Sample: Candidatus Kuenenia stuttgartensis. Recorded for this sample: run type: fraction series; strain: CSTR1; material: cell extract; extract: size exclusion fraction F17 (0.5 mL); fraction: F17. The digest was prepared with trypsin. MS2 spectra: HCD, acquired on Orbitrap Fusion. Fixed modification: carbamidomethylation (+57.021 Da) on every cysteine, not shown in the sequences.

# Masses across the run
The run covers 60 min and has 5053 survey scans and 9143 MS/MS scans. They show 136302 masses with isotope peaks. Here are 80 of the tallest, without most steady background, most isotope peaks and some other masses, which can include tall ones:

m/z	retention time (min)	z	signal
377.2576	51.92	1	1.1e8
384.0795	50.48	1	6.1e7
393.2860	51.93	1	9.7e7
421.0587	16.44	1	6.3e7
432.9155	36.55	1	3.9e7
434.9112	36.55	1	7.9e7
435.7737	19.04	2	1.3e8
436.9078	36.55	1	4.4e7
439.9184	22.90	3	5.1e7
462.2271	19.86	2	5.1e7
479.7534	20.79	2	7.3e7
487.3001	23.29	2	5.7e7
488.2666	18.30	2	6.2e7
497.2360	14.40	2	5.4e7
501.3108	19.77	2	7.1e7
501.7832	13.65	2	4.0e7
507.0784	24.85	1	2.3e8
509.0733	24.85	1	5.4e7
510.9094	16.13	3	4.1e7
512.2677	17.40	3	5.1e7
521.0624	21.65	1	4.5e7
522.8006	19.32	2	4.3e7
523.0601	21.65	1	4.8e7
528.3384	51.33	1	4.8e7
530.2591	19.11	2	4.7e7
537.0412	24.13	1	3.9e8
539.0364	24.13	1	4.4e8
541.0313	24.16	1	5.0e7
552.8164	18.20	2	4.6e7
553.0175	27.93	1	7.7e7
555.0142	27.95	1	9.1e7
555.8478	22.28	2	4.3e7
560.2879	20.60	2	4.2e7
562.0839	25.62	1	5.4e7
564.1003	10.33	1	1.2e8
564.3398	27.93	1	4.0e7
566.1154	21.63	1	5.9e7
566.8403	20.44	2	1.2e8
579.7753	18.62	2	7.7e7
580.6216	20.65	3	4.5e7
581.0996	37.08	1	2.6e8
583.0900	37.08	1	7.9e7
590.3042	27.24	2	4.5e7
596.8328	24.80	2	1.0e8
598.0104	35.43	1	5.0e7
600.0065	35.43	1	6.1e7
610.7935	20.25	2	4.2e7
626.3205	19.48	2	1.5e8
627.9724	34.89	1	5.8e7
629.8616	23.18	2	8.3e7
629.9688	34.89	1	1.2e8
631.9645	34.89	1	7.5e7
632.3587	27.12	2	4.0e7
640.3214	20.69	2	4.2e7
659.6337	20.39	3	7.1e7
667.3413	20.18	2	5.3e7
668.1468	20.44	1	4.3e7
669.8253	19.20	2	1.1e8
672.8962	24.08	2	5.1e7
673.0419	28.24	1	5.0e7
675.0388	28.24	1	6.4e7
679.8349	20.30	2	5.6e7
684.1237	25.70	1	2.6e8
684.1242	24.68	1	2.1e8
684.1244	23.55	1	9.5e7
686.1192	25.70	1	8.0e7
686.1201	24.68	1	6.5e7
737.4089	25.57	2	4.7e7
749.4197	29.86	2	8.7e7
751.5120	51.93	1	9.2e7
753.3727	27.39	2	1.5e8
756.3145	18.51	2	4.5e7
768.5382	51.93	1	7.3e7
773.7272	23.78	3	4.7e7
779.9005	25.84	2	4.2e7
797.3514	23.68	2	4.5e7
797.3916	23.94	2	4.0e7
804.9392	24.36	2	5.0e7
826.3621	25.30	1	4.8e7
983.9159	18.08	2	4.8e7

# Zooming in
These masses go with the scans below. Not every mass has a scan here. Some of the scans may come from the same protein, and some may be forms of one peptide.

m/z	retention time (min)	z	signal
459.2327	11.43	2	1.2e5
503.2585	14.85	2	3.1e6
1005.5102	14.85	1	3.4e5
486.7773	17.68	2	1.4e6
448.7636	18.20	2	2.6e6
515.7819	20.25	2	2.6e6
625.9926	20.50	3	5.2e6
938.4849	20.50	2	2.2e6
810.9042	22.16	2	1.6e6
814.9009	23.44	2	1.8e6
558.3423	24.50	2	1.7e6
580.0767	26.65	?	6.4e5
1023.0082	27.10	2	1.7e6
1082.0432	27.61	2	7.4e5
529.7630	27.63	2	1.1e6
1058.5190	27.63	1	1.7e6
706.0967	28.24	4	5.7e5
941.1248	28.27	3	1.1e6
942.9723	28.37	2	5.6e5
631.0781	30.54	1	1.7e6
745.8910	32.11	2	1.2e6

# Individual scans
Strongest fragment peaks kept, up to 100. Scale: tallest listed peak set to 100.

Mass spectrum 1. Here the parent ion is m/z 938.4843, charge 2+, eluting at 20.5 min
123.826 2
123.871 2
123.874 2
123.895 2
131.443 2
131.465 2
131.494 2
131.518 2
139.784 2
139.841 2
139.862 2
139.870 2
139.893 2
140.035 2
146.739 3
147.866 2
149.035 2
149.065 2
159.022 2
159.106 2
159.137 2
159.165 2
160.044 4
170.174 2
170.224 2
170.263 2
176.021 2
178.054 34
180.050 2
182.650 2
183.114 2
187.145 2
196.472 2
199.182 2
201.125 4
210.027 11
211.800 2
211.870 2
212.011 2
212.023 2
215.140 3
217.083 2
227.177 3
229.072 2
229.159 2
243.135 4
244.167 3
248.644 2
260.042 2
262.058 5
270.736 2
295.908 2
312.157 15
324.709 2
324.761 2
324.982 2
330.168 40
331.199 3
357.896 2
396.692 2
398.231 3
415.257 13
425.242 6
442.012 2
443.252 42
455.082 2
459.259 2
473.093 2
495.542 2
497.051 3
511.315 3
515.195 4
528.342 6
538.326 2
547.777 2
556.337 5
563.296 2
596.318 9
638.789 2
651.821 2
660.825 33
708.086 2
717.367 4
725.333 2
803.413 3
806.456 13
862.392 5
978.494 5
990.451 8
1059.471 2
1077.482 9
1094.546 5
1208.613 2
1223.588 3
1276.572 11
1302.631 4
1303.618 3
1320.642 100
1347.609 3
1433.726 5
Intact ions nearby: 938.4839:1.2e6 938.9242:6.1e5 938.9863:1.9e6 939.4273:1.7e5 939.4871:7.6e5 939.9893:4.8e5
Fragment matches: 244.17: y2 | 331.20: y3 | 459.26: y4 | 596.32: y5 | 806.46: y7 | 1094.55: y9 | 547.78: y9²⁺ | 1223.59: y10 | 1320.64: y11 | 660.83: y11²⁺ | 1433.73: y12 | 717.37: y12²⁺ | 201.13: b2 | 330.17: b3 | 443.25: b4 | 556.34: b5 | 1302.63: y11-H2O | 1303.62: y11-NH3 | 651.82: y11-H2O²⁺ | 183.11: b2-H2O | 312.16: b3-H2O | 425.24: b4-H2O | 538.33: b5-H2O | 415.26: a4 | 528.34: a5 | 199.18: int(LI-CO) | 215.14: int(EL-CO) | 217.08: int(SE) | 227.18: int(LI) | 243.14: int(EL) | 515.20: int(PECQ) | 563.30: int(PIHQS) | 725.33: int(PECQPI)
Best hit: ISELIPECQPIHQSPK (0.99)

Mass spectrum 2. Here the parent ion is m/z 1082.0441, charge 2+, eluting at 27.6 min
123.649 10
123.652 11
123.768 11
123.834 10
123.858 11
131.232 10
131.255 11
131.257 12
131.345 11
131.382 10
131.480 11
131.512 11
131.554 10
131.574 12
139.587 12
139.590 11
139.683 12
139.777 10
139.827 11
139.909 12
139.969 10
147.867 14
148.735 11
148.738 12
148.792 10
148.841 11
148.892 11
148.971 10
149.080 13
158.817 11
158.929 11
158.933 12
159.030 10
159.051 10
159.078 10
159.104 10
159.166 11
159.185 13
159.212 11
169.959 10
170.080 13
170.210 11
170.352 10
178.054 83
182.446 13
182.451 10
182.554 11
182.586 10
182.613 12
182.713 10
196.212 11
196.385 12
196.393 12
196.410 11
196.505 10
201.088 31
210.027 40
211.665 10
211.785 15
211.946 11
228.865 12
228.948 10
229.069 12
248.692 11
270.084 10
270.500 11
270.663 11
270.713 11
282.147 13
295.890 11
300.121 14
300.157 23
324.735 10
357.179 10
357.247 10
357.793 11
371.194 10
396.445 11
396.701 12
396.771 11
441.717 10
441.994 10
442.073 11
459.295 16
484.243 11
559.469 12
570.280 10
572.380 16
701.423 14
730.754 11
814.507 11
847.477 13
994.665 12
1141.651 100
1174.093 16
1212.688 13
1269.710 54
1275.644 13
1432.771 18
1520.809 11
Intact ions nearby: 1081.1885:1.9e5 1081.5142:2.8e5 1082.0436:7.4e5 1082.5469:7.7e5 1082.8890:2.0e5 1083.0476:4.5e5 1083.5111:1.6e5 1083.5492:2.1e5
Fragment matches: -
Best hit: unidentified

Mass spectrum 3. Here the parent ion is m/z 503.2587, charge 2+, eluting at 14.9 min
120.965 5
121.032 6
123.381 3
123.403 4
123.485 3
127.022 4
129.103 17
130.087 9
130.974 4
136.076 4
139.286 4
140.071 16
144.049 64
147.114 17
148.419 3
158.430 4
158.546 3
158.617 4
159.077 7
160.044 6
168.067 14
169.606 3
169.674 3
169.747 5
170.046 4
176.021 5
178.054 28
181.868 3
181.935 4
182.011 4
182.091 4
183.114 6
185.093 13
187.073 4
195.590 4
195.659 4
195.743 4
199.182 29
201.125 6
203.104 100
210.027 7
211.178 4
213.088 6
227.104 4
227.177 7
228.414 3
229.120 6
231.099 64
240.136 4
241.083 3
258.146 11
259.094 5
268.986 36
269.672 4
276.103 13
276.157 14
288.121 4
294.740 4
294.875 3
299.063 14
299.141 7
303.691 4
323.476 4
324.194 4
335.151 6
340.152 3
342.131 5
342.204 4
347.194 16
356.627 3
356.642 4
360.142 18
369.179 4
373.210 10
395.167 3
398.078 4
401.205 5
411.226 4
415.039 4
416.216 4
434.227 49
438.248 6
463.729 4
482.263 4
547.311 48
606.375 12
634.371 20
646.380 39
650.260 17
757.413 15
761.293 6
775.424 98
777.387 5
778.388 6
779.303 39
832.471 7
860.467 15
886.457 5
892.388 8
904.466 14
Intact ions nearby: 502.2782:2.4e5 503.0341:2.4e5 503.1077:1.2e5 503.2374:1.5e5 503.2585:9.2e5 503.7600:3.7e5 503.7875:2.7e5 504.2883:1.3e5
Fragment matches: 147.11: y1 | 276.16: y2 | 347.19: y3 | 434.23: y4 | 547.31: y5 | 646.38: y6 | 775.42: y7 | 904.47: y8 | 231.10: b2 | 360.14: b3 | 129.10: y1-H2O | 130.09: y1-NH3 | 258.15: y2-H2O | 416.22: y4-H2O | 757.41: y7-H2O | 886.46: y8-H2O | 213.09: b2-H2O | 342.13: b3-H2O | 203.10: a2 | 159.08: int(SA) | 183.11: int(LS-H2O) | 201.13: int(LS) | 229.12: int(EV) | 241.08: int(EE-H2O) | 259.09: int(EE) | 288.12: int(SAE) | 324.19: int(EVL-H2O) | 342.20: int(EVL) | 401.21: int(LSAE)
Best hit: TEEVLSAEK (0.99)

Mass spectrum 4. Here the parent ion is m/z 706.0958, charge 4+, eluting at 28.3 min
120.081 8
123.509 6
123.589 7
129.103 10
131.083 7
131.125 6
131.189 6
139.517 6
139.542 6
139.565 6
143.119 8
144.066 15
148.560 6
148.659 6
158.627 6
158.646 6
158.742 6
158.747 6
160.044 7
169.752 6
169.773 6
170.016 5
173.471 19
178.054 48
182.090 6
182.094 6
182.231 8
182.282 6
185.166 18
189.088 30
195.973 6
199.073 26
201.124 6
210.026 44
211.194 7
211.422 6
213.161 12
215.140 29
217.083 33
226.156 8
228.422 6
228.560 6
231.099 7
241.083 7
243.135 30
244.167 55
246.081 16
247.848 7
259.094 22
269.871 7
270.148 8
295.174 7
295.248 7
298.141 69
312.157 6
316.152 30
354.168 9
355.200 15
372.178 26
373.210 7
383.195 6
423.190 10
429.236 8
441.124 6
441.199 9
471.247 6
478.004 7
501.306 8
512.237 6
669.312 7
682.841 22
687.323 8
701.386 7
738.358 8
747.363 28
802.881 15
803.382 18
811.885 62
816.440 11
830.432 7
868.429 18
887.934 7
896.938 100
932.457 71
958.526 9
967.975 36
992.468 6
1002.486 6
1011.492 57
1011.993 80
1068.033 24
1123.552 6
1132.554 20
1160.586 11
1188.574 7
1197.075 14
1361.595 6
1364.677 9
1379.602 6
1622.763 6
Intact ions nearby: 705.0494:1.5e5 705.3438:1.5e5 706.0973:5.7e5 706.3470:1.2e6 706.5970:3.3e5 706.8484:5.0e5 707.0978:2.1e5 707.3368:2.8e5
Fragment matches: 244.17: y2 | 373.21: y3 | 501.31: y4 | 701.39: y6 | 830.43: y7 | 958.53: y8 | 1160.59: y10 | 1364.68: y12 | 682.84: y12²⁺ | 747.36: y13²⁺ | 1622.76: y14 | 811.89: y14²⁺ | 868.43: y15²⁺ | 896.94: y16²⁺ | 932.46: y17²⁺ | 967.98: y18²⁺ | 1011.49: y19²⁺ | 1068.03: y20²⁺ | 1132.55: y21²⁺ | 1197.08: y22²⁺ | 217.08: b2 | 316.15: b3 | 429.24: b4 | 687.32: b6 | 129.10: y1-H2O | 226.16: y2-H2O | 355.20: y3-H2O | 738.36: y13-H2O²⁺ | 802.88: y14-H2O²⁺ | 887.93: y16-H2O²⁺ | 1002.49: y19-H2O²⁺ | 1123.55: y21-H2O²⁺ | 1188.57: y22-NH3²⁺ | 199.07: b2-H2O | 298.14: b3-H2O | 669.31: b6-H2O | 189.09: a2 | 185.17: int(VI-CO) | 201.12: int(TV) | 213.16: int(VI) | 215.14: int(IE-CO) | 231.10: int(EE-CO) | 241.08: int(EE-H2O) | 243.14: int(IE) | 259.09: int(EE) | 354.17: int(IEE-H2O) | 372.18: int(IEE) | 471.25: int(VIEE) | 120.08: F immonium | 803.38: y14-H2O²⁺+i | 1011.99: y19²⁺+i
Best hit: DTVIEELSAAGIEEGFSDKEAEKEPK (0.99)

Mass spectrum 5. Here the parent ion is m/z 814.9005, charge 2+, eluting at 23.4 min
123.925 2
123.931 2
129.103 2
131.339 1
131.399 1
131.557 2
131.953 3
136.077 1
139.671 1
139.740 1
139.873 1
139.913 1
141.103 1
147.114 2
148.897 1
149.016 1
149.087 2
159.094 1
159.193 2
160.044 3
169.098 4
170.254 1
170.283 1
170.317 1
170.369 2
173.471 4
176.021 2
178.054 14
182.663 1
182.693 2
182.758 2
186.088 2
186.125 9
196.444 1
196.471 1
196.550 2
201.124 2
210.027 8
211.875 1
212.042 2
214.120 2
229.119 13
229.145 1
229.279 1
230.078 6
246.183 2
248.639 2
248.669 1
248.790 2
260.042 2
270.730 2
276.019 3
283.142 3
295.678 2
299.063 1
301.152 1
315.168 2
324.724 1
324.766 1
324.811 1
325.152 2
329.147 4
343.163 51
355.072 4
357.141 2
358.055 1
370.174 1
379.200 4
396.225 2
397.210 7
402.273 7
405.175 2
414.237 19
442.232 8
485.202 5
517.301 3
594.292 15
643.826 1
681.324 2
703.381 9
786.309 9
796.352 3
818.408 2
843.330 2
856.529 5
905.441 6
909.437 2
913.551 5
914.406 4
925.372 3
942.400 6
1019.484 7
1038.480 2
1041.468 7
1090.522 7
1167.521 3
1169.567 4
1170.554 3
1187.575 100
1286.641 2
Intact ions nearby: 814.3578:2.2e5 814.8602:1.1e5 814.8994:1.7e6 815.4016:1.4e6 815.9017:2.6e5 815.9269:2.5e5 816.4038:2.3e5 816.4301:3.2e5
Fragment matches: 147.11: y1 | 246.18: y2 | 402.27: y4 | 517.30: y5 | 703.38: y6 | 818.41: y7 | 905.44: y8 | 1019.48: y9 | 1090.52: y10 | 1187.58: y11 | 594.29: y11²⁺ | 1286.64: y12 | 643.83: y12²⁺ | 229.12: b2 | 343.16: b3 | 442.23: b4 | 129.10: y1-H2O | 1169.57: y11-H2O | 1170.55: y11-NH3 | 325.15: b3-H2O | 201.12: a2 | 315.17: a3 | 414.24: a4 | 141.10: int(PA-CO) | 169.10: int(PA) | 186.09: int(AN) | 186.13: int(NV-CO) | 214.12: int(NV) | 230.08: int(DN) | 283.14: int(PAN) | 329.15: int(DNV) | 370.17: int(PANS) | 485.20: int(PANSD) | 159.09: W immonium
Best hit: IDNVPANSDWDGVVK (0.99)

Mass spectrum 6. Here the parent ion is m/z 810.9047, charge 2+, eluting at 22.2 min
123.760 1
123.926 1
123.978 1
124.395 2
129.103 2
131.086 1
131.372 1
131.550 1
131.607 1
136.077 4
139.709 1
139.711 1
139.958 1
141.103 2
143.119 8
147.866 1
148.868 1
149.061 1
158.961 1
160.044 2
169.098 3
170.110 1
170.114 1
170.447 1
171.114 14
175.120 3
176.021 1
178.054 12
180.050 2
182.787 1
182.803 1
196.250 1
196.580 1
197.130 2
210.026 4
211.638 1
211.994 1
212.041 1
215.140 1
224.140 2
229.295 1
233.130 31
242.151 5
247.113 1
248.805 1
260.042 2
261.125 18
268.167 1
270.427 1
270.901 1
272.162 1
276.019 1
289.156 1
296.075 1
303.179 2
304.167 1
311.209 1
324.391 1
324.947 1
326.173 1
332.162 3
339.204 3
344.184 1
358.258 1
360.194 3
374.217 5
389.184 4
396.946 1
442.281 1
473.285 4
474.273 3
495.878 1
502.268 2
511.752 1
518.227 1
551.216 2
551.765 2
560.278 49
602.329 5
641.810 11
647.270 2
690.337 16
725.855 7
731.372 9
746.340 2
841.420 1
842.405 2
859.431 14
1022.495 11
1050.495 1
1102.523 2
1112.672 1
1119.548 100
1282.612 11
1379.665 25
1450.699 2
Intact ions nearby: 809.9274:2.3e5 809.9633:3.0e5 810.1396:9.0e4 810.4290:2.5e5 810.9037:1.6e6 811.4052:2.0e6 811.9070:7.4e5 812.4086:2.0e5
Fragment matches: 175.12: y1 | 303.18: y2 | 374.22: y3 | 473.29: y4 | 602.33: y5 | 731.37: y6 | 859.43: y7 | 1022.50: y8 | 511.75: y8²⁺ | 1119.55: y9 | 560.28: y9²⁺ | 1282.61: y10 | 641.81: y10²⁺ | 1379.67: y11 | 690.34: y11²⁺ | 1450.70: y12 | 725.86: y12²⁺ | 171.11: b2 | 242.15: b3 | 339.20: b4 | 502.27: b5 | 841.42: y7-H2O | 842.41: y7-NH3 | 1102.52: y9-NH3 | 551.77: y9-NH3²⁺ | 224.14: b3-H2O | 143.12: a2 | 311.21: a4 | 474.27: a5 | 141.10: int(AP-CO) | 169.10: int(AP) | 233.13: int(PY-CO) | 261.13: int(PY) | 332.16: int(APY) | 389.18: int(PYQ) | 518.23: int(PYQE) | 647.27: int(PYQEE) | 746.34: int(PYQEEV) | 136.08: Y immonium
Best hit: GLAPYPYQEEVAQR (0.99)

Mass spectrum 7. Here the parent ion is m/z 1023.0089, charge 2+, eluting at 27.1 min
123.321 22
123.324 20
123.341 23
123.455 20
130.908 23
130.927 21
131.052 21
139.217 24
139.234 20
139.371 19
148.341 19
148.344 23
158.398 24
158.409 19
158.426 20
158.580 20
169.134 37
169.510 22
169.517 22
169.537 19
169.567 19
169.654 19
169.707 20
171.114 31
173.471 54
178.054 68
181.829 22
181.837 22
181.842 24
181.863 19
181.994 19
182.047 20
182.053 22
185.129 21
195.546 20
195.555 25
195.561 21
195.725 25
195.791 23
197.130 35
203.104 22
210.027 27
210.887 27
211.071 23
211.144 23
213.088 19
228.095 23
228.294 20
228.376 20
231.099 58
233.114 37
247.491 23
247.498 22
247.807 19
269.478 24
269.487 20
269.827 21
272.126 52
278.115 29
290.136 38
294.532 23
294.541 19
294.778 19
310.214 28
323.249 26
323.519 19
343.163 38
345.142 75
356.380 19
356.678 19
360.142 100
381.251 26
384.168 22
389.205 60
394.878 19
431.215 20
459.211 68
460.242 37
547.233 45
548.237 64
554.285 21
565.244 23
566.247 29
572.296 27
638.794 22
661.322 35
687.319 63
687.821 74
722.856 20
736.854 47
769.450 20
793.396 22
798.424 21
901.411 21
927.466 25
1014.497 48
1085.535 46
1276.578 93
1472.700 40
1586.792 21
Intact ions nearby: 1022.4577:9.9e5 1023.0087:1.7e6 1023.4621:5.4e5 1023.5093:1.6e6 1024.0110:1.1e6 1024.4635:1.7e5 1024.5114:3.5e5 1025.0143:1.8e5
Fragment matches: 233.11: y2 | 290.14: y3 | 389.21: y4 | 460.24: y5 | 769.45: y8 | 231.10: b2 | 360.14: b3 | 459.21: b4 | 572.30: b5 | 1276.58: b11 | 638.79: b11²⁺ | 687.32: b12²⁺ | 1472.70: b13 | 736.85: b13²⁺ | 793.40: b14²⁺ | 272.13: y3-H2O | 213.09: b2-H2O | 554.29: b5-H2O | 203.10: a2 | 431.22: a4 | 1014.50: precursor-NH3²⁺ | 310.21: int(PVL) | 343.16: int(AVGD) | 381.25: int(PVLA) | 687.82: b12²⁺+i
Best hit: TEEVLSAEKCEPVLAVGDV (0.99)

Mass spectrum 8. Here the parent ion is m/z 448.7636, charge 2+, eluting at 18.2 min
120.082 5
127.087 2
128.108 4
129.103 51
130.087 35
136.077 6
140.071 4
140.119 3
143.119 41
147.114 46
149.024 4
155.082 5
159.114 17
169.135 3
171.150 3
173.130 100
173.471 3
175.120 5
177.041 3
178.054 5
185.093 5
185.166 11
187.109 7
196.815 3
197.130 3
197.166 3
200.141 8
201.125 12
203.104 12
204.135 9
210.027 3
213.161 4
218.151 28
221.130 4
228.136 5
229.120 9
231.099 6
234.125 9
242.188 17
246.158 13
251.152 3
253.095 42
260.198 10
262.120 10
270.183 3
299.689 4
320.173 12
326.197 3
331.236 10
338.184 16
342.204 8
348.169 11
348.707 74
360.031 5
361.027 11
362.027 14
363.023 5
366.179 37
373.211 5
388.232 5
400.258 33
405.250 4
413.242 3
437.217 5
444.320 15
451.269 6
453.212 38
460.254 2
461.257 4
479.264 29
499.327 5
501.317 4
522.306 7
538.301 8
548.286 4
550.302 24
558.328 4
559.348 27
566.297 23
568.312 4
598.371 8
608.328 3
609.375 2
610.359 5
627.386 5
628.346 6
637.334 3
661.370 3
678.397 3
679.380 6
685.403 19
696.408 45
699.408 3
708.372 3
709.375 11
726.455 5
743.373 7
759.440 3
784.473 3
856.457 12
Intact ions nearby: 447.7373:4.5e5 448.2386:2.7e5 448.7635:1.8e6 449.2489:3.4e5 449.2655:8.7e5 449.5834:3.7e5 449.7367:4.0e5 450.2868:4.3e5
Fragment matches: 147.11: y1 | 218.15: y2 | 331.24: y3 | 444.32: y4 | 559.35: y5 | 696.41: y6 | 348.71: y6²⁺ | 405.25: y7²⁺ | 201.13: b2 | 338.18: b3 | 453.21: b4 | 566.30: b5 | 679.38: b6 | 129.10: y1-H2O | 130.09: y1-NH3 | 200.14: y2-H2O | 678.40: y6-H2O | 320.17: b3-H2O | 548.29: b5-H2O | 661.37: b6-H2O | 173.13: a2 | 538.30: a5 | 229.12: int(DI) | 251.15: int(IH) | 253.10: int(HD) | 342.20: int(DIL) | 366.18: int(IHD) | 413.24: int(DILA) | 479.26: int(IHDI)
Best hit: SIHDILAK (0.99)

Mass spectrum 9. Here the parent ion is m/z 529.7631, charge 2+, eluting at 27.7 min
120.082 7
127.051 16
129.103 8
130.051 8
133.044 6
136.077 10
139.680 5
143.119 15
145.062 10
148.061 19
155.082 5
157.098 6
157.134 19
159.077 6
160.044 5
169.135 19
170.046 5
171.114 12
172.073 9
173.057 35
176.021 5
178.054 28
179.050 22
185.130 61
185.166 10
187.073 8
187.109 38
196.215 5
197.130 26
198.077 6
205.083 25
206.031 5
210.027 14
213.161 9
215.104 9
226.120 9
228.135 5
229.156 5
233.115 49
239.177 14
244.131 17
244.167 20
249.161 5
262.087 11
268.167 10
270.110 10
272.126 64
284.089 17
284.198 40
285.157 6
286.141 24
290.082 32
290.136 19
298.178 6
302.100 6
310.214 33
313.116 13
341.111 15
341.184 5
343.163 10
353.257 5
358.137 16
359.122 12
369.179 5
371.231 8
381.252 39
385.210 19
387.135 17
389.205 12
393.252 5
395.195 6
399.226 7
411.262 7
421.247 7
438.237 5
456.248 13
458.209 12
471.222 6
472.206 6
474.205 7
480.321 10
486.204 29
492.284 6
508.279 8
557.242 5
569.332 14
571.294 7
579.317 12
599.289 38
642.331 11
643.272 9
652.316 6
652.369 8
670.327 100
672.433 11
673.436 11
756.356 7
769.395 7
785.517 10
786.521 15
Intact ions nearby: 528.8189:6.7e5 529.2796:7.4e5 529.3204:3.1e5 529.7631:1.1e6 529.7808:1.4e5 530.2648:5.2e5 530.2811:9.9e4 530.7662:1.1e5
Relative to scan 7, the neutral mass is about 986.49 Da lighter. Recurring here: scan 7's y2, y3 and y4. Moved by the same mass: scan 7's b11 to 290.08 (b2 here), b13 to 486.20 (b4 here).
Fragment matches: 233.12: y2 | 290.14: y3 | 389.21: y4 | 290.08: b2 | 387.14: b3 | 486.20: b4 | 599.29: b5 | 670.33: b6 | 769.40: b7 | 215.10: y2-H2O | 272.13: y3-H2O | 652.32: b6-H2O | 133.04: a1 | 262.09: a2 | 458.21: a4 | 571.29: a5 | 642.33: a6 | 228.14: int(AVG) | 284.20: int(VLA) | 310.21: int(PVL) | 343.16: int(AVGD) | 381.25: int(PVLA) | 480.32: int(PVLAV)
Best hit: CEPVLAVGDV (0.99)

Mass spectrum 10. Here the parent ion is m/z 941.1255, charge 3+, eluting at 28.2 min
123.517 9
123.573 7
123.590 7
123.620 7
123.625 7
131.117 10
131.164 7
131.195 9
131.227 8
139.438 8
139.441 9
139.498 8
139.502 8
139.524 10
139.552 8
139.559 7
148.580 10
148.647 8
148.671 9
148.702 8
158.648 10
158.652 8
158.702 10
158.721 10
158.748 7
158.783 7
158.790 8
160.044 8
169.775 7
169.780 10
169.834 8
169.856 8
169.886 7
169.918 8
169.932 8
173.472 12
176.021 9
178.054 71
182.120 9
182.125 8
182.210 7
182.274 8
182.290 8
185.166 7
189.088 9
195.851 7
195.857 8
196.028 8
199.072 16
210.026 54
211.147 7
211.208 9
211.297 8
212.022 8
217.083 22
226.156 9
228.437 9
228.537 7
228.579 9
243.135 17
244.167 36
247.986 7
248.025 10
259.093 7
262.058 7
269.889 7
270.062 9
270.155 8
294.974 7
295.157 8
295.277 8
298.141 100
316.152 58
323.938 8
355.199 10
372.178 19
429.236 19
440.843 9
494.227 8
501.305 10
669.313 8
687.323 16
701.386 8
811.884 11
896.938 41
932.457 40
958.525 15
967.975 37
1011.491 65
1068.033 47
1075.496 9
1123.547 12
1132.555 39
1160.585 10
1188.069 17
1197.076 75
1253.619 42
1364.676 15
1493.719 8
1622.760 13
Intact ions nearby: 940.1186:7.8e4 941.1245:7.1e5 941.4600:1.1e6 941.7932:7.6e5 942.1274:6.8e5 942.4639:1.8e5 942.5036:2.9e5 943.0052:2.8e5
Same neutral mass as scan 4, at another charge and at about the same time. Shared peaks include scan 4's y14²⁺, y16²⁺, y17²⁺, y18²⁺, y19²⁺, y20²⁺, y21²⁺ and y22²⁺.
Fragment matches: 244.17: y2 | 501.31: y4 | 701.39: y6 | 958.53: y8 | 1160.59: y10 | 1364.68: y12 | 1493.72: y13 | 1622.76: y14 | 811.88: y14²⁺ | 896.94: y16²⁺ | 932.46: y17²⁺ | 967.98: y18²⁺ | 1011.49: y19²⁺ | 1068.03: y20²⁺ | 1132.56: y21²⁺ | 1197.08: y22²⁺ | 1253.62: y23²⁺ | 217.08: b2 | 316.15: b3 | 429.24: b4 | 687.32: b6 | 226.16: y2-H2O | 355.20: y3-H2O | 1123.55: y21-H2O²⁺ | 1188.07: y22-H2O²⁺ | 199.07: b2-H2O | 298.14: b3-H2O | 669.31: b6-H2O | 189.09: a2 | 243.14: int(IE) | 259.09: int(EE) | 372.18: int(IEE)
Best hit: DTVIEELSAAGIEEGFSDKEAEKEPK (0.99)

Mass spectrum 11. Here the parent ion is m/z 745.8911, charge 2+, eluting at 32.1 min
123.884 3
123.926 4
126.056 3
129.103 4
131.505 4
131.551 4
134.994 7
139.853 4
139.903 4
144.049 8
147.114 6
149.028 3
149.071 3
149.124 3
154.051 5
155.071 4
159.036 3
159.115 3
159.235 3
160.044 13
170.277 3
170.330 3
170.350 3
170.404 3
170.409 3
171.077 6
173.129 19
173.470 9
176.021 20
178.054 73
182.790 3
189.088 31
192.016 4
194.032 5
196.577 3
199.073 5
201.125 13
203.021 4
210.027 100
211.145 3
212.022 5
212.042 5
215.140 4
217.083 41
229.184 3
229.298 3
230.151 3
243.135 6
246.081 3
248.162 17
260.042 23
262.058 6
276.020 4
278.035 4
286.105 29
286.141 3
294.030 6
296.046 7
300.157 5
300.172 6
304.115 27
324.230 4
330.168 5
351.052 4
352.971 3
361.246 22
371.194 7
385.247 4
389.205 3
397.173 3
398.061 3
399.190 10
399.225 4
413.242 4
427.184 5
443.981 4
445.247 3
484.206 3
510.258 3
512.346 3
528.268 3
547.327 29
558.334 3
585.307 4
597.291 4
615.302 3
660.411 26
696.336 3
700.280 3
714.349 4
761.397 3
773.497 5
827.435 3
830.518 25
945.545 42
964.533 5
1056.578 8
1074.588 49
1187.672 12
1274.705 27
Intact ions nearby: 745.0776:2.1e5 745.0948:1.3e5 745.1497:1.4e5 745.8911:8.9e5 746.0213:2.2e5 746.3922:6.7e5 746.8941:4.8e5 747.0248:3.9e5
Fragment matches: 147.11: y1 | 248.16: y2 | 361.25: y3 | 547.33: y4 | 660.41: y5 | 773.50: y6 | 830.52: y7 | 945.55: y8 | 1074.59: y9 | 1187.67: y10 | 1274.71: y11 | 217.08: b2 | 304.12: b3 | 129.10: y1-H2O | 230.15: y2-H2O | 1056.58: y9-H2O | 199.07: b2-H2O | 286.11: b3-H2O | 399.19: b4-H2O | 700.28: b7-H2O | 189.09: a2 | 173.13: int(SL-CO) | 201.13: int(SL) | 215.14: int(LT) | 243.14: int(LE) | 286.14: int(DGI) | 300.17: int(LW) | 330.17: int(ESL) | 399.23: int(DGIL)
Best hit: SESLEDGILWLTK (0.99)

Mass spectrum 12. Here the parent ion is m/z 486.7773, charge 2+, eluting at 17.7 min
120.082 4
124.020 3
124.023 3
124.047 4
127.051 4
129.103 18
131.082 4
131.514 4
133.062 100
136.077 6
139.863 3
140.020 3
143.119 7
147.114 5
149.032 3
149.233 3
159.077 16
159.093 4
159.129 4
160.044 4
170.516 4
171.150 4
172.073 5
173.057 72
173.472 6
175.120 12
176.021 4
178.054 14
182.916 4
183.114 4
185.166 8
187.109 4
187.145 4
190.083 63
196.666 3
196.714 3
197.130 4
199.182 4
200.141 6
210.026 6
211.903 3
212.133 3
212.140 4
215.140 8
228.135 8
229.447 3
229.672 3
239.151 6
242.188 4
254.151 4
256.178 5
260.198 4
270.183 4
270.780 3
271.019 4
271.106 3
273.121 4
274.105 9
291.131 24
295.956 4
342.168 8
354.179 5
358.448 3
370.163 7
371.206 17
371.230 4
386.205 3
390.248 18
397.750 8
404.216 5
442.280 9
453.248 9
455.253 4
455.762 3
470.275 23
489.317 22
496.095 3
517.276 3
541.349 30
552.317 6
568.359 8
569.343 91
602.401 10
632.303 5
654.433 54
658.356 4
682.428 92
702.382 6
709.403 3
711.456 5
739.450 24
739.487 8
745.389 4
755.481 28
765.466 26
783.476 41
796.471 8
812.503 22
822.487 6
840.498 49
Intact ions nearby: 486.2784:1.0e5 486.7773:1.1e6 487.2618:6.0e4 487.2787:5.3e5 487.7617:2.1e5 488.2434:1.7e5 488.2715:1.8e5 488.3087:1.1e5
Fragment matches: -
Best hit: no confident match

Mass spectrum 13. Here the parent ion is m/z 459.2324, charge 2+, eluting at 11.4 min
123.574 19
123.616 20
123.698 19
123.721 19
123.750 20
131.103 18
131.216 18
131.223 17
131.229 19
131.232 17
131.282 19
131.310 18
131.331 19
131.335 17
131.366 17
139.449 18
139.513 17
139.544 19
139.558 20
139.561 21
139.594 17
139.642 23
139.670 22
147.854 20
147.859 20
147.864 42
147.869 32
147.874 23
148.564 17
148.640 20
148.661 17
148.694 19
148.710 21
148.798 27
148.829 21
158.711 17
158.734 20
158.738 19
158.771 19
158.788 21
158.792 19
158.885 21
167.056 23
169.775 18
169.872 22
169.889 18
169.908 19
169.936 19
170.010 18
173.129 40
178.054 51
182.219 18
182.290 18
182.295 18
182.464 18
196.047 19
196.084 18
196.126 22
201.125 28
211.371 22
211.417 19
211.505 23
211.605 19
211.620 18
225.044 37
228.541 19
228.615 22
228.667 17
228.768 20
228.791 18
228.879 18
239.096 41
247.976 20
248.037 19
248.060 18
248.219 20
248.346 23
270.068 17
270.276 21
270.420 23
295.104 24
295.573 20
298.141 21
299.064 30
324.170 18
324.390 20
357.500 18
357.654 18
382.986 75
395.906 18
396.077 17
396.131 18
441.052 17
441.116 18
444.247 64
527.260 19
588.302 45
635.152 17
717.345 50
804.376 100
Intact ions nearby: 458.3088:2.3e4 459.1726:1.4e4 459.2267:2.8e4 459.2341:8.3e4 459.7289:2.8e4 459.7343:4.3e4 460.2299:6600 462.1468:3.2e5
Fragment matches: 444.25: y4 | 588.30: y6 | 717.35: y7 | 804.38: y8 | 201.13: b2 | 173.13: a2
Best hit: LSEGSPAEK (0.90)

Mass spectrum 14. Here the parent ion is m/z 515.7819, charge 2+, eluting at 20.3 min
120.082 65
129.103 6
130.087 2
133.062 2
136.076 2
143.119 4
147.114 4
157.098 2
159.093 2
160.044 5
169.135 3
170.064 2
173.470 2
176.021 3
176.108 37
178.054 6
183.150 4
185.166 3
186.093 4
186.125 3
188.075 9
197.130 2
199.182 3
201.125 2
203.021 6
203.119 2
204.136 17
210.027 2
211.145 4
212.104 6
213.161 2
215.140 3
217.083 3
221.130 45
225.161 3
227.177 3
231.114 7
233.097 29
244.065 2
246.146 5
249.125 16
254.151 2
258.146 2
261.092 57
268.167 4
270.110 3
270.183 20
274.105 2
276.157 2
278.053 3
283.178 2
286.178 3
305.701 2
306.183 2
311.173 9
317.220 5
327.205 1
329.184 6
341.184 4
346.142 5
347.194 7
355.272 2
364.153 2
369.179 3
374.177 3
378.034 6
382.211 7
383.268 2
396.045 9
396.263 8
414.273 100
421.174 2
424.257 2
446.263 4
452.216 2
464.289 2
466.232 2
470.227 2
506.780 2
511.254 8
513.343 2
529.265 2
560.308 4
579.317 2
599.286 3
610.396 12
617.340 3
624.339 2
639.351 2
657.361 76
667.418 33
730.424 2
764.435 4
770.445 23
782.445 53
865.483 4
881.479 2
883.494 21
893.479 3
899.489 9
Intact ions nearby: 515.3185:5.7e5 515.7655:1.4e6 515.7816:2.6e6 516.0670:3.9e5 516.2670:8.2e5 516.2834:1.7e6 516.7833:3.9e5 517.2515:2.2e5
Fragment matches: 147.11: y1 | 204.14: y2 | 317.22: y3 | 414.27: y4 | 513.34: y5 | 610.40: y6 | 305.70: y6²⁺ | 667.42: y7 | 782.45: y8 | 883.49: y9 | 249.13: b2 | 364.15: b3 | 421.17: b4 | 129.10: y1-H2O | 130.09: y1-NH3 | 186.13: y2-H2O | 396.26: y4-H2O | 764.44: y8-H2O | 865.48: y9-H2O | 231.11: b2-H2O | 346.14: b3-H2O | 599.29: b6-H2O | 221.13: a2 | 506.78: precursor-H2O²⁺ | 169.14: int(PV-CO) | 183.15: int(PL-CO) | 197.13: int(PV) | 211.15: int(PL) | 217.08: int(TD) | 254.15: int(GPV) | 268.17: int(PLG) | 270.11: int(DGP) | 274.11: int(TDG) | 369.18: int(DGPV) | 464.29: int(PVPLG) | 120.08: F immonium
Best hit: FTDGPVPLGK (0.99)

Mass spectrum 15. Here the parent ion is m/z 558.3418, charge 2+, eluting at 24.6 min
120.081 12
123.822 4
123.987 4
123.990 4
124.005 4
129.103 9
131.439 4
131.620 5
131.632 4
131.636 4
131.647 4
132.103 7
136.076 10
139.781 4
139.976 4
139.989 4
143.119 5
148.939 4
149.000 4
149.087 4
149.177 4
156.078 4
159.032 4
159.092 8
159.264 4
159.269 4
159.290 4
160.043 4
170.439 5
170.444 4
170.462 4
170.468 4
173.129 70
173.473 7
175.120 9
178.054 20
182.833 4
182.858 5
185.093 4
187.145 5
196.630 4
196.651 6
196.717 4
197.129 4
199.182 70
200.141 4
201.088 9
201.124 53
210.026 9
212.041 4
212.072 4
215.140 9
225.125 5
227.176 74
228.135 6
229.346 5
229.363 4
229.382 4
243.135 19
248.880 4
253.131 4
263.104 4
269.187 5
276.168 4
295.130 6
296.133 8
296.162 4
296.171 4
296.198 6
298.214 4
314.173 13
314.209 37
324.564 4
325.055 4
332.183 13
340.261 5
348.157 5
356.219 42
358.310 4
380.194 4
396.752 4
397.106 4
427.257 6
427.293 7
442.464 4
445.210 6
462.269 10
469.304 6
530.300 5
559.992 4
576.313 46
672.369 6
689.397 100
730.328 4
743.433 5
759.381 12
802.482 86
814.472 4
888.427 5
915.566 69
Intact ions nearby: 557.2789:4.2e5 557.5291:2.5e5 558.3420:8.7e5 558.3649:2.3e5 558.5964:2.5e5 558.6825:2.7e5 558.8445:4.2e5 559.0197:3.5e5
Fragment matches: 175.12: y1 | 276.17: y2 | 462.27: y4 | 576.31: y5 | 689.40: y6 | 802.48: y7 | 915.57: y8 | 201.12: b2 | 314.21: b3 | 427.29: b4 | 672.37: y6-NH3 | 296.20: b3-H2O | 173.13: a2 | 199.18: int(II-CO) | 200.14: int(LN-CO) | 227.18: int(II) | 228.14: int(LN) | 340.26: int(III)
Best hit: SIIILNSVTR (0.99)

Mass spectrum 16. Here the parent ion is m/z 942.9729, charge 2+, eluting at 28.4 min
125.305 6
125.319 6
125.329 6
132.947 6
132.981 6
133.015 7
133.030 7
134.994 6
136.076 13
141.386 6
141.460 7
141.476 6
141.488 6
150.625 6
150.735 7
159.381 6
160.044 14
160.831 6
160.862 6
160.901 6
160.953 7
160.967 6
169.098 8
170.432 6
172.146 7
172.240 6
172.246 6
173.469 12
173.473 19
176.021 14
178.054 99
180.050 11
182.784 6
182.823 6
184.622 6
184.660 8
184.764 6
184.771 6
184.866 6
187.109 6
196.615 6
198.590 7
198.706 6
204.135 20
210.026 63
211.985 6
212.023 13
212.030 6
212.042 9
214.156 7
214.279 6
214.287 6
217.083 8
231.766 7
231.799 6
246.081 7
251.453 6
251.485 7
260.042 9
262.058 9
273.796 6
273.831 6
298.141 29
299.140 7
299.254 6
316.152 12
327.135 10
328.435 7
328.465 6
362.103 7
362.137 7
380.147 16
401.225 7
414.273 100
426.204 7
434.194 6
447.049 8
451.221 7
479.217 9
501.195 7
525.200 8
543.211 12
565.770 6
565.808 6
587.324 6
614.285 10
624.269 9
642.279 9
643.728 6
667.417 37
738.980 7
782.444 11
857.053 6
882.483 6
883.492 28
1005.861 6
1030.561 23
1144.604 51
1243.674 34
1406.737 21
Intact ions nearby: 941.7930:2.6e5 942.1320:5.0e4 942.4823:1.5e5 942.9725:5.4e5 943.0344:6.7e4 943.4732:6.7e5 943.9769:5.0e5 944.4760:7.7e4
Against scan 14, the neutral mass is about 854.38 Da heavier. The peaks in common include that scan's y2, y4, y7, y8 and y9.
Fragment matches: 204.14: y2 | 414.27: y4 | 667.42: y7 | 782.44: y8 | 883.49: y9 | 1030.56: y10 | 1144.60: y11 | 1243.67: y12 | 1406.74: y13 | 187.11: b2 | 316.15: b3 | 479.22: b4 | 642.28: b5 | 169.10: b2-H2O | 298.14: b3-H2O | 624.27: b5-H2O | 451.22: a4 | 614.29: a5 | 362.14: int(SEY-H2O) | 380.15: int(SEY) | 426.20: int(YYV) | 543.21: int(SEYY) | 136.08: Y immonium
Best hit: VSEYYVNFTDGPVPLGK (0.99)

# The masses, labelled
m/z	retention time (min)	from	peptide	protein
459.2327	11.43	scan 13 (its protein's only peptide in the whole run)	LSEGSPAEK	PDZ domain-containing protein (Q1Q6F8) (rests on one peptide)
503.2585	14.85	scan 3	TEEVLSAEK	RpsF
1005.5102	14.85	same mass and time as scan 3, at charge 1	TEEVLSAEK	RpsF
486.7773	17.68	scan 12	unassigned	-
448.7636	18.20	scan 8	SIHDILAK	RpsF
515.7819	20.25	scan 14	FTDGPVPLGK	Exported protein (Q1Q303)
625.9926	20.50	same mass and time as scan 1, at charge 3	ISELIPECQPIHQSPK	Exported protein (Q1Q303)
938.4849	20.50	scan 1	ISELIPECQPIHQSPK	Exported protein (Q1Q303)
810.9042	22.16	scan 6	GLAPYPYQEEVAQR	CRISPR-associated helicase Cas3 (Q1Q4B7)
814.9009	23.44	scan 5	IDNVPANSDWDGVVK	RpsF
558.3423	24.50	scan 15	SIIILNSVTR	CRISPR-associated helicase Cas3 (Q1Q4B7)
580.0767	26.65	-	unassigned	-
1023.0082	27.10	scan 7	TEEVLSAEKCEPVLAVGDV	RpsF
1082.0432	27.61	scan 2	unassigned	-
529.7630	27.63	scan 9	CEPVLAVGDV	RpsF
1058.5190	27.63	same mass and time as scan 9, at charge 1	CEPVLAVGDV	RpsF
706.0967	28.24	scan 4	DTVIEELSAAGIEEGFSDKEAEKEPK	RpsF
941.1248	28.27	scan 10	DTVIEELSAAGIEEGFSDKEAEKEPK	RpsF
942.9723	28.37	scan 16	VSEYYVNFTDGPVPLGK	Exported protein (Q1Q303)
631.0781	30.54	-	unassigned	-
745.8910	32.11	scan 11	SESLEDGILWLTK	Exported protein (Q1Q303)

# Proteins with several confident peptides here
- Scans 1, 11, 14 and 16: 4 peptides of Exported protein (KsCSTR_21230, Q1Q303, Kuenenia stuttgartiensis). These scans cover residues 28-40 and 116-148 of its 242 residues.
- Scans 3, 4, 5, 7, 8, 9 and 10: 6 peptides of Small ribosomal subunit protein bS6 (RpsF, Q1Q7G9, Kuenenia stuttgartiensis). These scans cover residues 10-32 and 93-137 of its 137 residues.
- Scans 6 and 15: 2 peptides of CRISPR-associated helicase Cas3 (kuste4097, Q1Q4B7, Kuenenia stuttgartiensis). These scans cover residues 13-26 and 256-265 of its 808 residues.